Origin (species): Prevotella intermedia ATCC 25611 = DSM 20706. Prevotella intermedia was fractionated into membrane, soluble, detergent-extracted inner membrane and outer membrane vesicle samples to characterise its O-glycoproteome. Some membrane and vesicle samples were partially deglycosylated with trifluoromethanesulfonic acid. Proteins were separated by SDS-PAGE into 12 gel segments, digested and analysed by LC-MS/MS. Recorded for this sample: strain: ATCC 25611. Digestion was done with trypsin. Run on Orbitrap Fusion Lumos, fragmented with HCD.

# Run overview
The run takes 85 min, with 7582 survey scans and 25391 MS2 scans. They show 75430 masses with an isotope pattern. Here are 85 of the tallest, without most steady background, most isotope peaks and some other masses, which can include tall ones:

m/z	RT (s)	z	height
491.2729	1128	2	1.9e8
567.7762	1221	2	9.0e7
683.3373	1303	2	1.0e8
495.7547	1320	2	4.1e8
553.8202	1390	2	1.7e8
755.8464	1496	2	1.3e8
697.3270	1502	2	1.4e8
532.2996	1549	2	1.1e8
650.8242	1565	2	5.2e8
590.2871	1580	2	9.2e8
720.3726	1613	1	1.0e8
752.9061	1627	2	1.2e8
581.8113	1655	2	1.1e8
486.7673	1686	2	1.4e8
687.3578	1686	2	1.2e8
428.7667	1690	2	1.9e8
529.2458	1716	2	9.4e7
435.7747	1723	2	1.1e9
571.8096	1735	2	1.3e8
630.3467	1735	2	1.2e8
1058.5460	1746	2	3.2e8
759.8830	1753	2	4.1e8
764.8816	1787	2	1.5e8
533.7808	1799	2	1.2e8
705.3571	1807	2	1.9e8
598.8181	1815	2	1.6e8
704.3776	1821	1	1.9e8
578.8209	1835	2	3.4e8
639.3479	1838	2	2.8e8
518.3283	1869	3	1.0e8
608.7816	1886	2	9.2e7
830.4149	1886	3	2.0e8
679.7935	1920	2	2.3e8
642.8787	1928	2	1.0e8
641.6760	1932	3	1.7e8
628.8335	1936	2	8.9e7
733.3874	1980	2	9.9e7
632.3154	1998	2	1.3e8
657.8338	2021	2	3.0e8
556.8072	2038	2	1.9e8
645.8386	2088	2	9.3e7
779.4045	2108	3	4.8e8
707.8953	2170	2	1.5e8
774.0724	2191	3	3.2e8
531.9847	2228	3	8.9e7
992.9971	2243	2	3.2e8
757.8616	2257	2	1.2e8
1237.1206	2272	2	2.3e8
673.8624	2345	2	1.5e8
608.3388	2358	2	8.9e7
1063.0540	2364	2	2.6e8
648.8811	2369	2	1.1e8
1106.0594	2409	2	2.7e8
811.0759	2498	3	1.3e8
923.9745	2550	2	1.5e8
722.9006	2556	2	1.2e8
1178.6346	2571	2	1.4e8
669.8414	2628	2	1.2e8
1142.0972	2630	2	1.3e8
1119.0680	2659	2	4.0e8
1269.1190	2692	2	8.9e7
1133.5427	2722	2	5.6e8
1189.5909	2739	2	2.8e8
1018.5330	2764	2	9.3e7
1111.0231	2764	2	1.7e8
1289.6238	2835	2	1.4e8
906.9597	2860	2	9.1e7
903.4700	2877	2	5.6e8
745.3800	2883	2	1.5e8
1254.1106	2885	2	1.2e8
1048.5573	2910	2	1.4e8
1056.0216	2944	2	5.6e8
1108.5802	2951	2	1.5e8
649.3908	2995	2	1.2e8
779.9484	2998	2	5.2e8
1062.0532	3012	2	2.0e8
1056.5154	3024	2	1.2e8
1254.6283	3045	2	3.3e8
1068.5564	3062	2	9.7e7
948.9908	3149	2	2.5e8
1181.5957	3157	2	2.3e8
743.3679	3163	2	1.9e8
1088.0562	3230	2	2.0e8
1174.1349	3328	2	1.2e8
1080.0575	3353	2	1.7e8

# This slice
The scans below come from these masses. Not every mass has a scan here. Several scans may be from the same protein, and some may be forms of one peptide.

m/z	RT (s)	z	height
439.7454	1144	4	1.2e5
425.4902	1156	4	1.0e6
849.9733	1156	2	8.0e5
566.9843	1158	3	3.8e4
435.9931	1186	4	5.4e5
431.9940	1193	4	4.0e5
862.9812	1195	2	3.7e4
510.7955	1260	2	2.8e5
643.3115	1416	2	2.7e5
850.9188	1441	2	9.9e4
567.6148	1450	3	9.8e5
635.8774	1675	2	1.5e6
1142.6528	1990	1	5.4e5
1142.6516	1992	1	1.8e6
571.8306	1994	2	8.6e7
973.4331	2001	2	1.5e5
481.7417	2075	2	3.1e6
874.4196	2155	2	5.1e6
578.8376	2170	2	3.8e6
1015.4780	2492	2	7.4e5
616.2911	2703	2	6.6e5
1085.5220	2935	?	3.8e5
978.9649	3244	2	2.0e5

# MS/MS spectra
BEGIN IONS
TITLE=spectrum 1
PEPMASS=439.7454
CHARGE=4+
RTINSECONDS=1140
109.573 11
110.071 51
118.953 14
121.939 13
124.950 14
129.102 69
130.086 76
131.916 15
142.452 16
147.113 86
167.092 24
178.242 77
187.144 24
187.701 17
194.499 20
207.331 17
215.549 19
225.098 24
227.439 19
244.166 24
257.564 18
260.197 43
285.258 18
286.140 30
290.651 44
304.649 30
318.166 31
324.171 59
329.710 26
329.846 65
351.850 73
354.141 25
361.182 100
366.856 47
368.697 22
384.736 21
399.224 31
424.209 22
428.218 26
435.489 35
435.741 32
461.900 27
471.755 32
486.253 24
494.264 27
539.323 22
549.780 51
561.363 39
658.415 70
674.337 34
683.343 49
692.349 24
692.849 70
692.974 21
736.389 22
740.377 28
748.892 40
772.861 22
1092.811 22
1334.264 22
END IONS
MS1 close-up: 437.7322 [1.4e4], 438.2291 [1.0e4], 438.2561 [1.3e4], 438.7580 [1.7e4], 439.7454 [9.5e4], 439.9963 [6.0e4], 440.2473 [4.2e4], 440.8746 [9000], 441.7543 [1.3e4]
Match: RQEH(cam)KPHQPSTIIK
Confidence in the match: low, 60%
Also possible: RQEHK(cam)PHQPSTIIK, very low, 5%; (cam)-RQEHKPHQPSTIIK, very low, 5%; anything else, very low, 30%
What each peak is under the best match: y1 at 147.113, y2 at 260.197, y3(2+) at 187.144, y5 at 561.363, y6 at 658.415, y6(2+) at 329.710, b4(2+) at 304.649, b5 at 736.389, b5(2+) at 368.697, b7(3+) at 324.171, b8(2+) at 549.780, b8(3+) at 366.856, b10(3+) at 428.218, b11(2+) at 692.349, b11(3+) at 461.900, b12(2+) at 748.892, y1-18 at 129.102, y1-17 at 130.086, y7-18(2+) at 384.736, b11-18(2+) at 683.343, b12-17(2+) at 740.377, precursor-17(4+) at 435.489, int. PST at 286.140, int. PSTI at 399.224, imm. H at 110.071, precursor-17(4+) 13C at 435.741

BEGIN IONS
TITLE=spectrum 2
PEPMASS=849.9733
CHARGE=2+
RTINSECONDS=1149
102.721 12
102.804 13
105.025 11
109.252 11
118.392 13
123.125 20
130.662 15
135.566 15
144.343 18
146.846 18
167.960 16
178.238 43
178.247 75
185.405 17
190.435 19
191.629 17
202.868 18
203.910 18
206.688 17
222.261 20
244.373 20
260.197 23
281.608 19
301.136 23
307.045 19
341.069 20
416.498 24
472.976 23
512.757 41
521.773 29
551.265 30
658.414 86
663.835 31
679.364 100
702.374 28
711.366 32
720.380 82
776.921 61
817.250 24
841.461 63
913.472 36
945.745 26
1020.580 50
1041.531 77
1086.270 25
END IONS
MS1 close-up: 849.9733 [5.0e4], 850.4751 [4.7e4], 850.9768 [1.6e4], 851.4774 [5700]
Match: RQEHKPHQPSTIIK
Confidence in the match: very high, 99%
Also possible: none
What each peak is: y2 at 260.197, y6 at 658.414, y9 at 1020.580, b4 at 551.265, b5 at 679.364, b7 at 913.472, b8 at 1041.531, b11(2+) at 663.835, b12(2+) at 720.380, b13(2+) at 776.921, b8-17(2+) at 512.757, b12-18(2+) at 711.366, precursor-17(2+) at 841.461

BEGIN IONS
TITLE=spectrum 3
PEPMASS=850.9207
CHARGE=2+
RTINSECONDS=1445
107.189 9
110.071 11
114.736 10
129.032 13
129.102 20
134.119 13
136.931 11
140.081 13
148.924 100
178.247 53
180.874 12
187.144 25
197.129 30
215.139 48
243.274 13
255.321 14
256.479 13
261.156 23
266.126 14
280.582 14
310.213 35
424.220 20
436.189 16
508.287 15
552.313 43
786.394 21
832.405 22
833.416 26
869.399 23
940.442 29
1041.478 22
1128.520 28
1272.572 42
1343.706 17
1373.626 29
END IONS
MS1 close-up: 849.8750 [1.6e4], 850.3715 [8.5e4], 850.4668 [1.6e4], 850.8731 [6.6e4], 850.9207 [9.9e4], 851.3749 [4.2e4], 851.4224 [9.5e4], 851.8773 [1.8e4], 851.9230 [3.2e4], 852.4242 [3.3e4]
Match: LTLTGSSTASDDKYNK
Confidence in the match: very high, 99%
Also possible: none
What each peak is: y2 at 261.156, y3 at 424.220, y4 at 552.313, y7 at 869.399, y8 at 940.442, y9 at 1041.478, y10 at 1128.520, y12 at 1272.572, y13 at 1373.626, b2 at 215.139, y1-18 at 129.102, b2-18 at 197.129, b3-18 at 310.213, a2 at 187.144

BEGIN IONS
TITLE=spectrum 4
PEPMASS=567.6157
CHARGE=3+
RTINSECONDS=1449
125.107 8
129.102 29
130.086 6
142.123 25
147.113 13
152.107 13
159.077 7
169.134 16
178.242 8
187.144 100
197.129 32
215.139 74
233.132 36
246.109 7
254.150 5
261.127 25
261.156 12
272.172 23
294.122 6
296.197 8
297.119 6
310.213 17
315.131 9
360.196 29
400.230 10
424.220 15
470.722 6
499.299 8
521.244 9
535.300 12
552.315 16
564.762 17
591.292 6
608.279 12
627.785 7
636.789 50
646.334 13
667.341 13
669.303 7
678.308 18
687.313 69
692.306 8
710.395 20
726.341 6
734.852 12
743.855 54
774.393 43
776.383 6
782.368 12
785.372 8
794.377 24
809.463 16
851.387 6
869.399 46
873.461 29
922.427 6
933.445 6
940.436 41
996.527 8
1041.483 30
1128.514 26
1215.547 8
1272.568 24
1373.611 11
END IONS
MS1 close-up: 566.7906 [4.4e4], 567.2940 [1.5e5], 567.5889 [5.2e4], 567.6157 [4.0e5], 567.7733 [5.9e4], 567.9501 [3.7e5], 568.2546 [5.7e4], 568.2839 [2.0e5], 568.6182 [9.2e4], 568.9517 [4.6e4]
The same neutral mass as scan 3, at another charge and at about the same time. Recurring here: that scan's y3, y4, y7, y8, y9, y10, y12 and y13.
Match: LTLTGSSTASDDKYNK
Confidence in the match: very high, 99%
Also possible: none
What each peak is: y1 at 147.113, y2 at 261.156, y3 at 424.220, y4 at 552.315, y5 at 667.341, y6 at 782.368, y7 at 869.399, y8 at 940.436, y8(2+) at 470.722, y9 at 1041.483, y9(2+) at 521.244, y10 at 1128.514, y10(2+) at 564.762, y11 at 1215.547, y11(2+) at 608.279, y12 at 1272.568, y12(2+) at 636.789, y13 at 1373.611, y13(2+) at 687.313, y14(2+) at 743.855, y15(2+) at 794.377, b2 at 215.139, y1-18 at 129.102, y1-17 at 130.086, y7-18 at 851.387, y8-18 at 922.427, y12-18(2+) at 627.785, y13-18(2+) at 678.308, y14-18(2+) at 734.852, y15-18(2+) at 785.372, b2-18 at 197.129, b3-18 at 310.213, a2 at 187.144, int. TG at 159.077, int. TGS at 246.109
Another precursor seems to contribute: M(ox)LVQM(ox)VQPR, charge 2, m/z 567.29; its peaks: b2 at 261.127, y2 at 272.172, b3 at 360.196, y3 at 400.230, y4 at 499.299, y5 at 646.334, y6 at 774.393, y7 at 873.461

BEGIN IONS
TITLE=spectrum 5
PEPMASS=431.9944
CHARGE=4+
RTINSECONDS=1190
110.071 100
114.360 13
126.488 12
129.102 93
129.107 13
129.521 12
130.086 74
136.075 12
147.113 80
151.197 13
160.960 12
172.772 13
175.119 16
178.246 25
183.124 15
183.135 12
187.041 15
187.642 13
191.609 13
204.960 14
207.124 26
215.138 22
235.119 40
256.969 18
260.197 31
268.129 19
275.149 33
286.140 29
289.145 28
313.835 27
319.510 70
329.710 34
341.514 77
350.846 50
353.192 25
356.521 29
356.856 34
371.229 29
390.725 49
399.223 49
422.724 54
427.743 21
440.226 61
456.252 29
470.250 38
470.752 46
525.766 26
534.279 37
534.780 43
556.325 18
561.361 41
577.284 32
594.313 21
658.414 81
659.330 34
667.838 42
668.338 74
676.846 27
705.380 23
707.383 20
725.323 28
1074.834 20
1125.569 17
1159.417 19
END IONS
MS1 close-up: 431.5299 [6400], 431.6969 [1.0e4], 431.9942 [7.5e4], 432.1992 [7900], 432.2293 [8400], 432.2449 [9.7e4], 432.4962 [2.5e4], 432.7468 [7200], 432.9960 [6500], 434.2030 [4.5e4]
Compared with scan 2, this peptide measures about 26.02 Da heavier. Recurring here: scan 2's y2 and y6. Moved by the same mass, divided by the ion's charge: scan 2's b4 to 577.284, b5 to 705.380, b11(2+) to 676.846.
Match: (+26)-RQEHKPHQPSTIIK
Confidence in the match: high, 85%
Also possible: anything else, very low, 15%
What each peak is: y1 at 147.113, y2 at 260.197, y5 at 561.361, y6 at 658.414, y6(2+) at 329.710, b1 at 183.124, b3 at 440.226, b4 at 577.284, b4(2+) at 289.145, b5 at 705.380, b5(2+) at 353.192, b7(2+) at 470.250, b7(3+) at 313.835, b8(2+) at 534.279, b8(3+) at 356.521, b11(2+) at 676.846, y1-18 at 129.102, y1-17 at 130.086, b8-17(2+) at 525.766, b11-18(2+) at 667.838, b11-17(2+) at 668.338, int. PH-28 at 207.124, int. TI at 215.138, int. PH at 235.119, int. PST-18 at 268.129, int. PST at 286.140, int. PSTI at 399.223, imm. H at 110.071, b8(3+) 13C at 356.856, b7(2+) 13C at 470.752, b8(2+) 13C at 534.780

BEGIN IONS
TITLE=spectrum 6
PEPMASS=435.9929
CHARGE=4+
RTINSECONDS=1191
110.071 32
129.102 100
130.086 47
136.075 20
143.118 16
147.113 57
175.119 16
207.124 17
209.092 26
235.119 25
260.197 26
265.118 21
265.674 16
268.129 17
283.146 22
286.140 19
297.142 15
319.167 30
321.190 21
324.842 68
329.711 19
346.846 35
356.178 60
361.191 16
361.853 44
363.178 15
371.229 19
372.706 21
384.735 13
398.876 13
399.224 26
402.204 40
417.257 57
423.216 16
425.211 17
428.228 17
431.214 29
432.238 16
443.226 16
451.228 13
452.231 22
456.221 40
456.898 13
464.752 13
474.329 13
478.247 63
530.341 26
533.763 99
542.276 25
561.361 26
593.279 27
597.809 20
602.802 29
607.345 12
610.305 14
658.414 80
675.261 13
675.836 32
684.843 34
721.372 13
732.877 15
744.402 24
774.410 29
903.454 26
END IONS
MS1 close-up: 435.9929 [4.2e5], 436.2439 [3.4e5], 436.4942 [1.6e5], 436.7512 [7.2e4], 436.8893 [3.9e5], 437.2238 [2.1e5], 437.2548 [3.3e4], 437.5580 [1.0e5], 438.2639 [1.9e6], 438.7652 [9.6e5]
Against scan 2, this peptide measures about 42.01 Da heavier. Shared peaks include that scan's y2 and y6. Moved by the same mass, divided by the ion's charge: scan 2's b4 to 593.279, b5 to 721.372, b11(2+) to 684.843.
Match: (ac)-RQEHKPHQPSTIIK
Confidence in the match: moderate, 80%
Also possible: anything else, very low, 20%
What each peak is: y1 at 147.113, y2 at 260.197, y4 at 474.329, y5 at 561.361, y6 at 658.414, y6(2+) at 329.711, b3 at 456.221, b4 at 593.279, b4(2+) at 297.142, b5 at 721.372, b5(2+) at 361.191, b7(2+) at 478.247, b7(3+) at 319.167, b8(2+) at 542.276, b8(3+) at 361.853, b10(3+) at 423.216, b11(2+) at 684.843, b11(3+) at 456.898, y1-18 at 129.102, y1-17 at 130.086, y7-18(2+) at 384.735, b8-17(2+) at 533.763, b11-18(2+) at 675.836, b12-17(2+) at 732.877, a3 at 428.228, int. PH-28 at 207.124, int. PH at 235.119, int. PST-18 at 268.129, int. PST at 286.140, int. PHQ at 363.178, int. PSTI at 399.224, imm. H at 110.071

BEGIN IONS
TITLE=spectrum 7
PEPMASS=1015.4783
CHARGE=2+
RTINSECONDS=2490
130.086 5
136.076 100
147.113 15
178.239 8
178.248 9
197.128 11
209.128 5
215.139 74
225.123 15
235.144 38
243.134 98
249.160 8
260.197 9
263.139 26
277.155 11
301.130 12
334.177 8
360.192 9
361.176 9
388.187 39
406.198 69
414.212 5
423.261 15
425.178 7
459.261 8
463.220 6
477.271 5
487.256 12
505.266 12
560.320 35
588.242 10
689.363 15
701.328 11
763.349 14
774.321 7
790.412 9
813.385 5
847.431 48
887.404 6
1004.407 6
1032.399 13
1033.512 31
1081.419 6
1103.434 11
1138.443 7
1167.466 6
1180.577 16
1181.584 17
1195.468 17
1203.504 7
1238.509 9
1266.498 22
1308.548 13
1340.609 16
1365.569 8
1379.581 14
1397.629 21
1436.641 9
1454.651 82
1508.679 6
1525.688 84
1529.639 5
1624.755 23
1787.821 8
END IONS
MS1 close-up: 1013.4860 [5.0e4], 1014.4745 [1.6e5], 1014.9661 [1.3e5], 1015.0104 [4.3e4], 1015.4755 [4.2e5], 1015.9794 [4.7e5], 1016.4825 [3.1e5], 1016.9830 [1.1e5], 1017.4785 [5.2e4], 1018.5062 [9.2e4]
Match: EIYVAGGC(cam)FWGTEHYIK
Confidence in the match: very high, 99%
Also possible: none
What each peak is: y1 at 147.113, y2 at 260.197, y3 at 423.261, y4 at 560.320, y5 at 689.363, y6 at 790.412, y7 at 847.431, y8 at 1033.512, y9 at 1180.577, y10 at 1340.609, y11 at 1397.629, y12 at 1454.651, y13 at 1525.688, y13(2+) at 763.349, y14 at 1624.755, y15 at 1787.821, b2 at 243.134, b3 at 406.198, b4 at 505.266, y1-17 at 130.086, y12-18 at 1436.641, b2-18 at 225.123, b3-18 at 388.187, b4-18 at 487.256, a2 at 215.139, a4 at 477.271, int. YV-28 at 235.144, int. IY-28 at 249.160, int. YV at 263.139, int. IY at 277.155, int. HY at 301.130, int. YVA at 334.177, int. HYI at 414.212, int. GTEH at 425.178, imm. Y at 136.076, y9 13C at 1181.584

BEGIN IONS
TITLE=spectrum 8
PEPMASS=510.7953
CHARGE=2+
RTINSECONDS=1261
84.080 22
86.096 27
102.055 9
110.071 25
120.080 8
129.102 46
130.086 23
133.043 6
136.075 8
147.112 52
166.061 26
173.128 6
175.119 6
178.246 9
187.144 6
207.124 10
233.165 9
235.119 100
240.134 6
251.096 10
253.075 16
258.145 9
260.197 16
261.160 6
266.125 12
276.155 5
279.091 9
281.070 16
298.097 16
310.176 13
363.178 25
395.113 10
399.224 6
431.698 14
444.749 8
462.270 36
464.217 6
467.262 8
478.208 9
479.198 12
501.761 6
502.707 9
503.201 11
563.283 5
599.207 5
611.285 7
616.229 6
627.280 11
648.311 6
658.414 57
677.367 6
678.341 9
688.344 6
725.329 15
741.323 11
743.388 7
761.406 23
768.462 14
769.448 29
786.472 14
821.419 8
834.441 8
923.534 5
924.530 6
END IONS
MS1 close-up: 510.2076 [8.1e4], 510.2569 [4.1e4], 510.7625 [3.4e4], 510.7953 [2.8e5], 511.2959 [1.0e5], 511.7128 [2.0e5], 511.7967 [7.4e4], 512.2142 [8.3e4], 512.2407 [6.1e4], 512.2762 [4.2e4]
Against scan 2, the neutral mass is about 678.36 Da lighter. The peaks in common include scan 2's y2 and y6. Shifted by that mass: scan 2's b7 to 235.119 (b2 here), b8 to 363.178 (b3 here).
Match: PHQPSTIIK
Confidence in the match: very high, 99%
Also possible: none
What each peak is: y1 at 147.112, y2 at 260.197, y6 at 658.414, y7 at 786.472, y8 at 923.534, y8(2+) at 462.270, b2 at 235.119, b3 at 363.178, b6 at 648.311, y1-18 at 129.102, y1-17 at 130.086, y7-18 at 768.462, y7-17 at 769.448, b7-18 at 743.388, a2 at 207.124, int. HQ at 266.125, int. PSTI at 399.224, imm. K-17 at 84.080, imm. L/I at 86.096, imm. H at 110.071, y8 13C at 924.530

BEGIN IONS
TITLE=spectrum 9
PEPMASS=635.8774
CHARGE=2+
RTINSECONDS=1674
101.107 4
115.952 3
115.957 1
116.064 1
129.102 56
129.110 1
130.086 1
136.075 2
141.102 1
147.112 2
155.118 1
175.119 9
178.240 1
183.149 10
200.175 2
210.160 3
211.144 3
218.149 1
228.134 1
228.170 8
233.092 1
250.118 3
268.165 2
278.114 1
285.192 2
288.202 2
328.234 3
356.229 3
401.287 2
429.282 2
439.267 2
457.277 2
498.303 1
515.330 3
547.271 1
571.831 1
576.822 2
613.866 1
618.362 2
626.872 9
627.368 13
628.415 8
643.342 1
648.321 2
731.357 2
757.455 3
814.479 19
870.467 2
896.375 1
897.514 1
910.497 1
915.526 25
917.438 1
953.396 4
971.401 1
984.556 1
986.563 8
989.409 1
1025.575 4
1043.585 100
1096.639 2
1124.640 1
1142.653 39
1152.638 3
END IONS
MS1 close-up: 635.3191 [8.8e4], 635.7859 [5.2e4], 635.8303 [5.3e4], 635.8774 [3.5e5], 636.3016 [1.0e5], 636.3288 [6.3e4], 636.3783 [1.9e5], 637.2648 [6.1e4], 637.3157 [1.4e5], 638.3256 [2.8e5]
Match: KVGATGEINIIR
Confidence in the match: very high, 99%
Also possible: none
What each peak is: y1 at 175.119, y2 at 288.202, y3 at 401.287, y4 at 515.330, y5 at 628.415, y6 at 757.455, y7 at 814.479, y8 at 915.526, y9 at 986.563, y10 at 1043.585, y11 at 1142.653, y11(2+) at 571.831, b2 at 228.170, b3 at 285.192, b4 at 356.229, b5 at 457.277, b7 at 643.342, b9 at 870.467, b11 at 1096.639, y4-17 at 498.303, y8-18 at 897.514, y10-18 at 1025.575, y11-18 at 1124.640, b2-18 at 210.160, b2-17 at 211.144, b3-17 at 268.165, b5-18 at 439.267, a1 at 101.107, a2 at 200.175, a4 at 328.234, a5 at 429.282, precursor-18(2+) at 626.872, precursor-17(2+) at 627.368, int. IN at 228.134

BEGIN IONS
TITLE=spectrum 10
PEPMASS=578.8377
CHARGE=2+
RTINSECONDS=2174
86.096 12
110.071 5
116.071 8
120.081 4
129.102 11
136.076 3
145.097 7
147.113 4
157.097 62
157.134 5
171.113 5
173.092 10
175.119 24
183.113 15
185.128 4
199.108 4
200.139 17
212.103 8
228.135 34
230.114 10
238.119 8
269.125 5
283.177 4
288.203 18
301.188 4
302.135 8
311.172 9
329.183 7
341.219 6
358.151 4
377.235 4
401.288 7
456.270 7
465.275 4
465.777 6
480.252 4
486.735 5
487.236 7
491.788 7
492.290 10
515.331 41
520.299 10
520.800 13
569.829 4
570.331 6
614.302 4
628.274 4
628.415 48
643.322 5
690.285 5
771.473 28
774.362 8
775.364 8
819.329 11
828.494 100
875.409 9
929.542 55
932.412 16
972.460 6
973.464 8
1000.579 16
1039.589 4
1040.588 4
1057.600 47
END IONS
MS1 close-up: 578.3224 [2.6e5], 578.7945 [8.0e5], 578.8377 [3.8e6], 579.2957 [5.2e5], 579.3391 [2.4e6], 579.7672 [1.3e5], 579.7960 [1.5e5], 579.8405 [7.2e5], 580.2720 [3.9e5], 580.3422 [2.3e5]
Relative to scan 9, the neutral mass is about 114.08 Da lighter. The peaks in common include scan 9's y1, y2, y3, y4 and y5.
Match: VGATGE(me)INIIR
Confidence in the match: high, 90%
Also possible: none
What each peak is: y1 at 175.119, y2 at 288.203, y3 at 401.288, y4 at 515.331, y5 at 628.415, y6 at 771.473, y7 at 828.494, y8 at 929.542, y8(2+) at 465.275, y9 at 1000.579, y10 at 1057.600, b2 at 157.097, b3 at 228.135, b4 at 329.183, y6-18(2+) at 377.235, y8-18(2+) at 456.270, y9-18(2+) at 491.788, y10-18 at 1039.589, y10-18(2+) at 520.299, b4-18 at 311.172, a2 at 129.102, a3 at 200.139, a4 at 301.188, precursor-18(2+) at 569.829, precursor-17(2+) at 570.331, int. AT-28 at 145.097, int. AT at 173.092, int. GAT-18 at 212.103, int. GAT at 230.114, int. TGE(me) at 302.135, int. INI at 341.219, imm. L/I at 86.096, y10-18 13C at 1040.588

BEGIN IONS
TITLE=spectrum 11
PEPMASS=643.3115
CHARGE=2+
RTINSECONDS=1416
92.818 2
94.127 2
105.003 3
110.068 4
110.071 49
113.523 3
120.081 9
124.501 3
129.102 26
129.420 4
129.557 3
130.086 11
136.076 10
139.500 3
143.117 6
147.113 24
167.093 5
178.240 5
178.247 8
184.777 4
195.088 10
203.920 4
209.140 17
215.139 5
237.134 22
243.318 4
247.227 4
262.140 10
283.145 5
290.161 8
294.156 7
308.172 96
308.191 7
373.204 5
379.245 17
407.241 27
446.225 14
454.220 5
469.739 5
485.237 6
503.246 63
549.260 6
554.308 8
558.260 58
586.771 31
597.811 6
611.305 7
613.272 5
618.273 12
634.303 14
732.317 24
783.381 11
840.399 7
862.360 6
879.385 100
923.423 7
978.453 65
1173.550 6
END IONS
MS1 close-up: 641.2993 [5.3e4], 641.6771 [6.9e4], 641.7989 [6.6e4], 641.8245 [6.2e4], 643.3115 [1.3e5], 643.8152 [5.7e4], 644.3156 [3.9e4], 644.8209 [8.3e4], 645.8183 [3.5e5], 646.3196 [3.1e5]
Match: LGHVFNDGPSDK
Confidence in the match: very high, 99%
Also possible: none
What each peak is: y1 at 147.113, y2 at 262.140, y4 at 446.225, y5 at 503.246, y6 at 618.273, y7 at 732.317, y8 at 879.385, y9 at 978.453, y10(2+) at 558.260, y11(2+) at 586.771, b3 at 308.172, b4 at 407.241, b5 at 554.308, b7 at 783.381, b8 at 840.399, y1-18 at 129.102, y1-17 at 130.086, y5-18 at 485.237, y8-17 at 862.360, y10-18(2+) at 549.260, b3-18 at 290.161, a2 at 143.117, a4 at 379.245, precursor-18(2+) at 634.303, int. GH-28 at 167.093, int. GH at 195.088, int. HV-28 at 209.140, int. HV at 237.134, int. GHV at 294.156, imm. H at 110.071, imm. F at 120.081

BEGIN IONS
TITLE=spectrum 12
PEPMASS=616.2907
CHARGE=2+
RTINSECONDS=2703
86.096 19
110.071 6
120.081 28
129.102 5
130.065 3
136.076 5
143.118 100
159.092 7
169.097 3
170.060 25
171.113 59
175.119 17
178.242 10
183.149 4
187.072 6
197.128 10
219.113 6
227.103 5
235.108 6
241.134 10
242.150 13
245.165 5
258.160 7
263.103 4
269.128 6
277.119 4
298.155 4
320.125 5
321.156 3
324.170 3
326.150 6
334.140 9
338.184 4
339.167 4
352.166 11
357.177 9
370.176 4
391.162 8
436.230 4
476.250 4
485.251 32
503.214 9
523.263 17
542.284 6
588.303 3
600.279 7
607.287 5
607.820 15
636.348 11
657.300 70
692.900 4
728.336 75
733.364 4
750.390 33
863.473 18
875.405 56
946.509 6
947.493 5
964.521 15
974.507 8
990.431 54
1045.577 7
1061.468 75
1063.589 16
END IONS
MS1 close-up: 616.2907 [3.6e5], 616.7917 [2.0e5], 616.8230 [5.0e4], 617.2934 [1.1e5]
Match: GIADFAGDFYR
Confidence in the match: very high, 99%
Also possible: none
What each peak is: y1 at 175.119, y2 at 338.184, y3 at 485.251, y4 at 600.279, y5 at 657.300, y6 at 728.336, y7 at 875.405, y8 at 990.431, y9 at 1061.468, b2 at 171.113, b3 at 242.150, b4 at 357.177, y2-17 at 321.156, b4-18 at 339.167, a2 at 143.118, precursor-18(2+) at 607.287, int. AD at 187.072, int. FA at 219.113, int. DF-28 at 235.108, int. DF at 263.103, int. GDF at 320.125, int. ADF at 334.140, int. DFAG at 391.162, imm. L/I at 86.096, imm. F at 120.081, imm. Y at 136.076

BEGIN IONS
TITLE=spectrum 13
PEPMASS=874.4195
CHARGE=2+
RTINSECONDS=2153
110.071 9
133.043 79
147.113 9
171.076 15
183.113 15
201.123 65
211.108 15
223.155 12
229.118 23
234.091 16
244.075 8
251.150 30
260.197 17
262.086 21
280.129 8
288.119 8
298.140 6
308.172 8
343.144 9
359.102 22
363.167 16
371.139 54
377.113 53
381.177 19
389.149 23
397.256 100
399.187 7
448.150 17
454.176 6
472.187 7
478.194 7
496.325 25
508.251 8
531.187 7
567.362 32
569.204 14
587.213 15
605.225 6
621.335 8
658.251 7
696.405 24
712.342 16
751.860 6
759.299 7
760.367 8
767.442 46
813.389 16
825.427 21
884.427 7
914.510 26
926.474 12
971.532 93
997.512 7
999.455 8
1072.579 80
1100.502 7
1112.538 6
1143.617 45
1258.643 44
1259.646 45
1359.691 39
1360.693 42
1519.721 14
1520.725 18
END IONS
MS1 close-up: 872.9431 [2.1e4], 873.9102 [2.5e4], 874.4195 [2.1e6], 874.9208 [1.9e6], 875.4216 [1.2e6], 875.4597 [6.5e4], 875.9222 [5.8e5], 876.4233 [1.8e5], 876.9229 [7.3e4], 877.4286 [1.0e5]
Match: EVC(cam)TDATGFAEAVHIK
Confidence in the match: very high, 99%
Also possible: none
What each peak is: y1 at 147.113, y2 at 260.197, y3 at 397.256, y4 at 496.325, y5 at 567.362, y6 at 696.405, y7 at 767.442, y8 at 914.510, y9 at 971.532, y10 at 1072.579, y11 at 1143.617, y12 at 1258.643, y13 at 1359.691, y14 at 1519.721, y14(2+) at 760.367, b2 at 229.118, b3 at 389.149, b5 at 605.225, b2-18 at 211.108, b3-18 at 371.139, b4-18 at 472.187, b5-18 at 587.213, b6-18 at 658.251, b7-18 at 759.299, a2 at 201.123, int. HI-28 at 223.155, int. C(cam)T-28 at 234.091, int. C(cam)T-18 at 244.075, int. HI at 251.150, int. C(cam)T at 262.086, int. TDA at 288.119, int. AVH at 308.172, int. C(cam)TD-18 at 359.102, int. C(cam)TD at 377.113, int. C(cam)TDA at 448.150, imm. H at 110.071, imm. C(cam) at 133.043, y12 13C at 1259.646, y13 13C at 1360.693, y14 13C at 1520.725

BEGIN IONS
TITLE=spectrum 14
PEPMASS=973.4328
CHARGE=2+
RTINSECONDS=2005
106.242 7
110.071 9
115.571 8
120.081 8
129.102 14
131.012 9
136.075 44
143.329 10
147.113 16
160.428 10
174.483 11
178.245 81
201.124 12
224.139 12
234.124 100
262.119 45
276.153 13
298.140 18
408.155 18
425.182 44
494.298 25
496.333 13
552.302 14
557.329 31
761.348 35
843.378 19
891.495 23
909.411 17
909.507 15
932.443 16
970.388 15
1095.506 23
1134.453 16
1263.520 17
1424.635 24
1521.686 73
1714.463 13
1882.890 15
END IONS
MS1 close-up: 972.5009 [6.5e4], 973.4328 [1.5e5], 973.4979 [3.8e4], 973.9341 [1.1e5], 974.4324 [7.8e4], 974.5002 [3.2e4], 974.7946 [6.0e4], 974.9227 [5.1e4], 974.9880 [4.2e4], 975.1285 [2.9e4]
Match: NFYPAEEYHQDYLEK
Confidence in the match: very high, 99%
Also possible: none
What each peak is: y1 at 147.113, y2 at 276.153, y4 at 552.302, y7 at 932.443, y8 at 1095.506, y11 at 1424.635, y12 at 1521.686, y12(2+) at 761.348, b2 at 262.119, b3 at 425.182, y1-18 at 129.102, b3-17 at 408.155, b9-17 at 1134.453, a2 at 234.124, int. PAE at 298.140, imm. H at 110.071, imm. F at 120.081, imm. Y at 136.075

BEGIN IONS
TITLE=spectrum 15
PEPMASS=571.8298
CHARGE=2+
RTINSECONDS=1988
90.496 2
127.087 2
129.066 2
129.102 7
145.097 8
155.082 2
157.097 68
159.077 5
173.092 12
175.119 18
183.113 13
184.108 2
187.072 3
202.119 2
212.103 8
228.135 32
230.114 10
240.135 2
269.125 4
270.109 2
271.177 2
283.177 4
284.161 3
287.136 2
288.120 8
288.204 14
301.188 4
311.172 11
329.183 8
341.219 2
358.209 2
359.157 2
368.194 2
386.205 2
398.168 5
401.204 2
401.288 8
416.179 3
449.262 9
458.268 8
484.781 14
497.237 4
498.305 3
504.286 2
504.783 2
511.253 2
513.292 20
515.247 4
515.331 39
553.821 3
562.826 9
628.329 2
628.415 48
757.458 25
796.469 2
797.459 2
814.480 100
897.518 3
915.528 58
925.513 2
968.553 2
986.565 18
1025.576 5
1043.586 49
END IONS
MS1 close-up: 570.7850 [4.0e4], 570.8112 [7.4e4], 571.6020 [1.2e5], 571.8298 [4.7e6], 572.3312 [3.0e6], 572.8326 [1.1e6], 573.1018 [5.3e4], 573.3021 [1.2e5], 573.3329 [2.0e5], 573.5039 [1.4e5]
Compared with scan 10, the neutral mass is about 14.02 Da lighter. The peaks in common include scan 10's b2, b3, b4, y1, y2, y3, y4 and y5. Shifted by that mass, divided by the ion's charge: that scan's y6 to 757.458, y7 to 814.480, y8 to 915.528, y8(2+) to 458.268, y9 to 986.565.
Match: VGATGEINIIR
Confidence in the match: very high, 99%
Also possible: none
What each peak is: y1 at 175.119, y2 at 288.204, y3 at 401.288, y4 at 515.331, y5 at 628.415, y6 at 757.458, y7 at 814.480, y8 at 915.528, y8(2+) at 458.268, y9 at 986.565, y10 at 1043.586, b2 at 157.097, b3 at 228.135, b4 at 329.183, b5 at 386.205, b6 at 515.247, b7 at 628.329, y2-17 at 271.177, y4-17 at 498.305, y7-18 at 796.469, y7-17 at 797.459, y8-18 at 897.518, y8-18(2+) at 449.262, y9-18(2+) at 484.781, y10-18 at 1025.576, y10-18(2+) at 513.292, b4-18 at 311.172, b5-18 at 368.194, b6-18 at 497.237, a2 at 129.102, a4 at 301.188, a5 at 358.209, precursor-18(2+) at 562.826, int. GA at 129.066, int. AT-28 at 145.097, int. AT-18 at 155.082, int. TG at 159.077, int. AT at 173.092, int. GE at 187.072, int. GAT-18 at 212.103, int. GAT at 230.114, int. TGE-18 at 270.109, int. GATG at 287.136, int. TGE at 288.120, int. INI at 341.219, int. ATGE at 359.157, int. TGEI at 401.204

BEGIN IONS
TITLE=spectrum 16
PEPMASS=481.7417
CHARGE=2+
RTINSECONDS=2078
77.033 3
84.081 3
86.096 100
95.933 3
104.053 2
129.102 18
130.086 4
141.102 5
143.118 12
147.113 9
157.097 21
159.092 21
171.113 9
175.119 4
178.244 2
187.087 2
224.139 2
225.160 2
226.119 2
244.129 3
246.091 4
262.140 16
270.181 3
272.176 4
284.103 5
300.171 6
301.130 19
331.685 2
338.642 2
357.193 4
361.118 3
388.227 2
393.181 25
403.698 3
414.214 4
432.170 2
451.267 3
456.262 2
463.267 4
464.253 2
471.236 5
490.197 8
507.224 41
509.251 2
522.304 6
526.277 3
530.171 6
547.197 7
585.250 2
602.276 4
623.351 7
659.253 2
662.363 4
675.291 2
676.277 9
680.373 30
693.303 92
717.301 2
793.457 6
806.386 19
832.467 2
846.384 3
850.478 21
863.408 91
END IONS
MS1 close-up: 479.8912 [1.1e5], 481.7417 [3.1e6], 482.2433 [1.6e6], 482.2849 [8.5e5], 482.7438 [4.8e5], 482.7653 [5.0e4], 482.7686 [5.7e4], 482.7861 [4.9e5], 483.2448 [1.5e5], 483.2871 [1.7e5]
Match: VGIWNMDK
Confidence in the match: very high, 99%
Also possible: none
What each peak is: y1 at 147.113, y2 at 262.140, y3 at 393.181, y4 at 507.224, y5 at 693.303, y6 at 806.386, y6(2+) at 403.698, y7 at 863.408, b2 at 157.097, b3 at 270.181, b4 at 456.262, y1-17 at 130.086, y2-18 at 244.129, y4-17 at 490.197, y5-18 at 675.291, y5-17 at 676.277, y5-17(2+) at 338.642, y7-17 at 846.384, a2 at 129.102, int. NM at 246.091, int. IW-28 at 272.176, int. IW at 300.171, int. WN at 301.130, int. GIW at 357.193, int. NMD at 361.118, int. IWN at 414.214, int. WNM at 432.170, int. GIWN at 471.236, int. WNMD at 547.197, imm. K-17 at 84.081, imm. L/I at 86.096, imm. M at 104.053, imm. W at 159.092
Another precursor seems to contribute: LGLGTAYIR, charge 2, m/z 482.28; its peaks: b2 at 171.113, y1 at 175.119, y3 at 451.267, y4 at 522.304, y5 at 623.351, y6 at 680.373, y7 at 793.457, y8 at 850.478

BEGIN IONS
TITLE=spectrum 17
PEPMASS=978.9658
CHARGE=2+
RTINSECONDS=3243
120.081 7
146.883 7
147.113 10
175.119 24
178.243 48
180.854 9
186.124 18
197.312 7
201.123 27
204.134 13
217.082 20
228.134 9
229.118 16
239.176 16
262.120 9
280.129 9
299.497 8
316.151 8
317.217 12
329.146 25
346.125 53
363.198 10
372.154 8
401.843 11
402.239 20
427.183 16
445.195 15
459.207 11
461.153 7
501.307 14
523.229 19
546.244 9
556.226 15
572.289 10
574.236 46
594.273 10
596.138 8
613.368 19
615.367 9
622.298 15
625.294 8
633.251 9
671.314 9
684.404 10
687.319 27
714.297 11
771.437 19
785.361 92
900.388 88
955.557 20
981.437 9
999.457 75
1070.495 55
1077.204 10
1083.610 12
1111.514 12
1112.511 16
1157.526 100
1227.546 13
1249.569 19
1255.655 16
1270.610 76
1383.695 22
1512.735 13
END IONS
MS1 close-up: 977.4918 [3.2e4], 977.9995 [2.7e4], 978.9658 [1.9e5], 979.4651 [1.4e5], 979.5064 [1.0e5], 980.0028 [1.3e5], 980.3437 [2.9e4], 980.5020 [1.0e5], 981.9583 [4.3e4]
Match: DISEEILSAVDYVC(cam)TSR
Confidence in the match: very high, 99%
Also possible: none
What each peak is: y1 at 175.119, y3 at 363.198, y4 at 523.229, y5 at 622.298, y6 at 785.361, y7 at 900.388, y8 at 999.457, y9 at 1070.495, y10 at 1157.526, y11 at 1270.610, y12 at 1383.695, y13 at 1512.735, b2 at 229.118, b3 at 316.151, b4 at 445.195, b5 at 574.236, b6 at 687.319, y8-18 at 981.437, b4-18 at 427.183, b5-18 at 556.226, a2 at 201.123, a5 at 546.244, int. SE at 217.082, int. SEE at 346.125, int. ISEE at 459.207

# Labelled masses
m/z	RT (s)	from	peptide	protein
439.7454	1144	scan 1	RQEH(cam)KPHQPSTIIK (uncertain)	L-threonylcarbamoyladenylate synthase (A0A246ETU5), if the peptide is right
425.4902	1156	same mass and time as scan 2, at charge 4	RQEHKPHQPSTIIK	L-threonylcarbamoyladenylate synthase (A0A246ETU5)
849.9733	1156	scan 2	RQEHKPHQPSTIIK	L-threonylcarbamoyladenylate synthase (A0A246ETU5)
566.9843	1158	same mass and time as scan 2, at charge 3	RQEHKPHQPSTIIK	L-threonylcarbamoyladenylate synthase (A0A246ETU5)
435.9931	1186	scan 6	(ac)-RQEHKPHQPSTIIK (uncertain)	L-threonylcarbamoyladenylate synthase (A0A246ETU5), if the peptide is right
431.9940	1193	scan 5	(+26)-RQEHKPHQPSTIIK	L-threonylcarbamoyladenylate synthase (A0A246ETU5)
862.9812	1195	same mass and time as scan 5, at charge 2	(+26)-RQEHKPHQPSTIIK	L-threonylcarbamoyladenylate synthase (A0A246ETU5)
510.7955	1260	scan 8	PHQPSTIIK	L-threonylcarbamoyladenylate synthase (A0A246ETU5)
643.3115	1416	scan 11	LGHVFNDGPSDK	msrB
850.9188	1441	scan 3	LTLTGSSTASDDKYNK	50S ribosomal protein L7/L12 (A0A246EXI7)
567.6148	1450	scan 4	LTLTGSSTASDDKYNK	50S ribosomal protein L7/L12 (A0A246EXI7)
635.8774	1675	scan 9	KVGATGEINIIR	L-threonylcarbamoyladenylate synthase (A0A246ETU5)
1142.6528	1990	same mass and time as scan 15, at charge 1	VGATGEINIIR	L-threonylcarbamoyladenylate synthase (A0A246ETU5)
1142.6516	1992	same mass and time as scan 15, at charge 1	VGATGEINIIR	L-threonylcarbamoyladenylate synthase (A0A246ETU5)
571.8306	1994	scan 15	VGATGEINIIR	L-threonylcarbamoyladenylate synthase (A0A246ETU5)
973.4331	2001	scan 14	NFYPAEEYHQDYLEK	msrB
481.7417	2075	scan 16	VGIWNMDK	50S ribosomal protein L7/L12 (A0A246EXI7)
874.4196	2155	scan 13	EVC(cam)TDATGFAEAVHIK	msrB
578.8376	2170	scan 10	VGATGE(me)INIIR	L-threonylcarbamoyladenylate synthase (A0A246ETU5)
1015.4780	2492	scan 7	EIYVAGGC(cam)FWGTEHYIK	msrB
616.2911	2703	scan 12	GIADFAGDFYR	AAA family ATPase (A0A2G9IFV2)
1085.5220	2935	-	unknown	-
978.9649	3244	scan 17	DISEEILSAVDYVC(cam)TSR	L-threonylcarbamoyladenylate synthase (A0A246ETU5)

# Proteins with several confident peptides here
- Scans 2, 5, 8, 9, 10, 15 and 17: 5 peptides of L-threonylcarbamoyladenylate synthase (CLI71_11910, A0A246ETU5). These scans cover residues 147-188 of its 189 residues. Scans 1 and 6 may belong here too.
- Scans 3, 4 and 16: 2 peptides of 50S ribosomal protein L7/L12 (CTM50_04795, A0A246EXI7). These scans cover residues 96-103 and 113-128 of its 281 residues.
- Scans 7, 11, 13 and 14: 4 peptides of Multifunctional fusion protein (msrB, A0A0T7ANR0). These scans cover residues 173-184, 221-237, 261-276 and 350-364 of its 386 residues.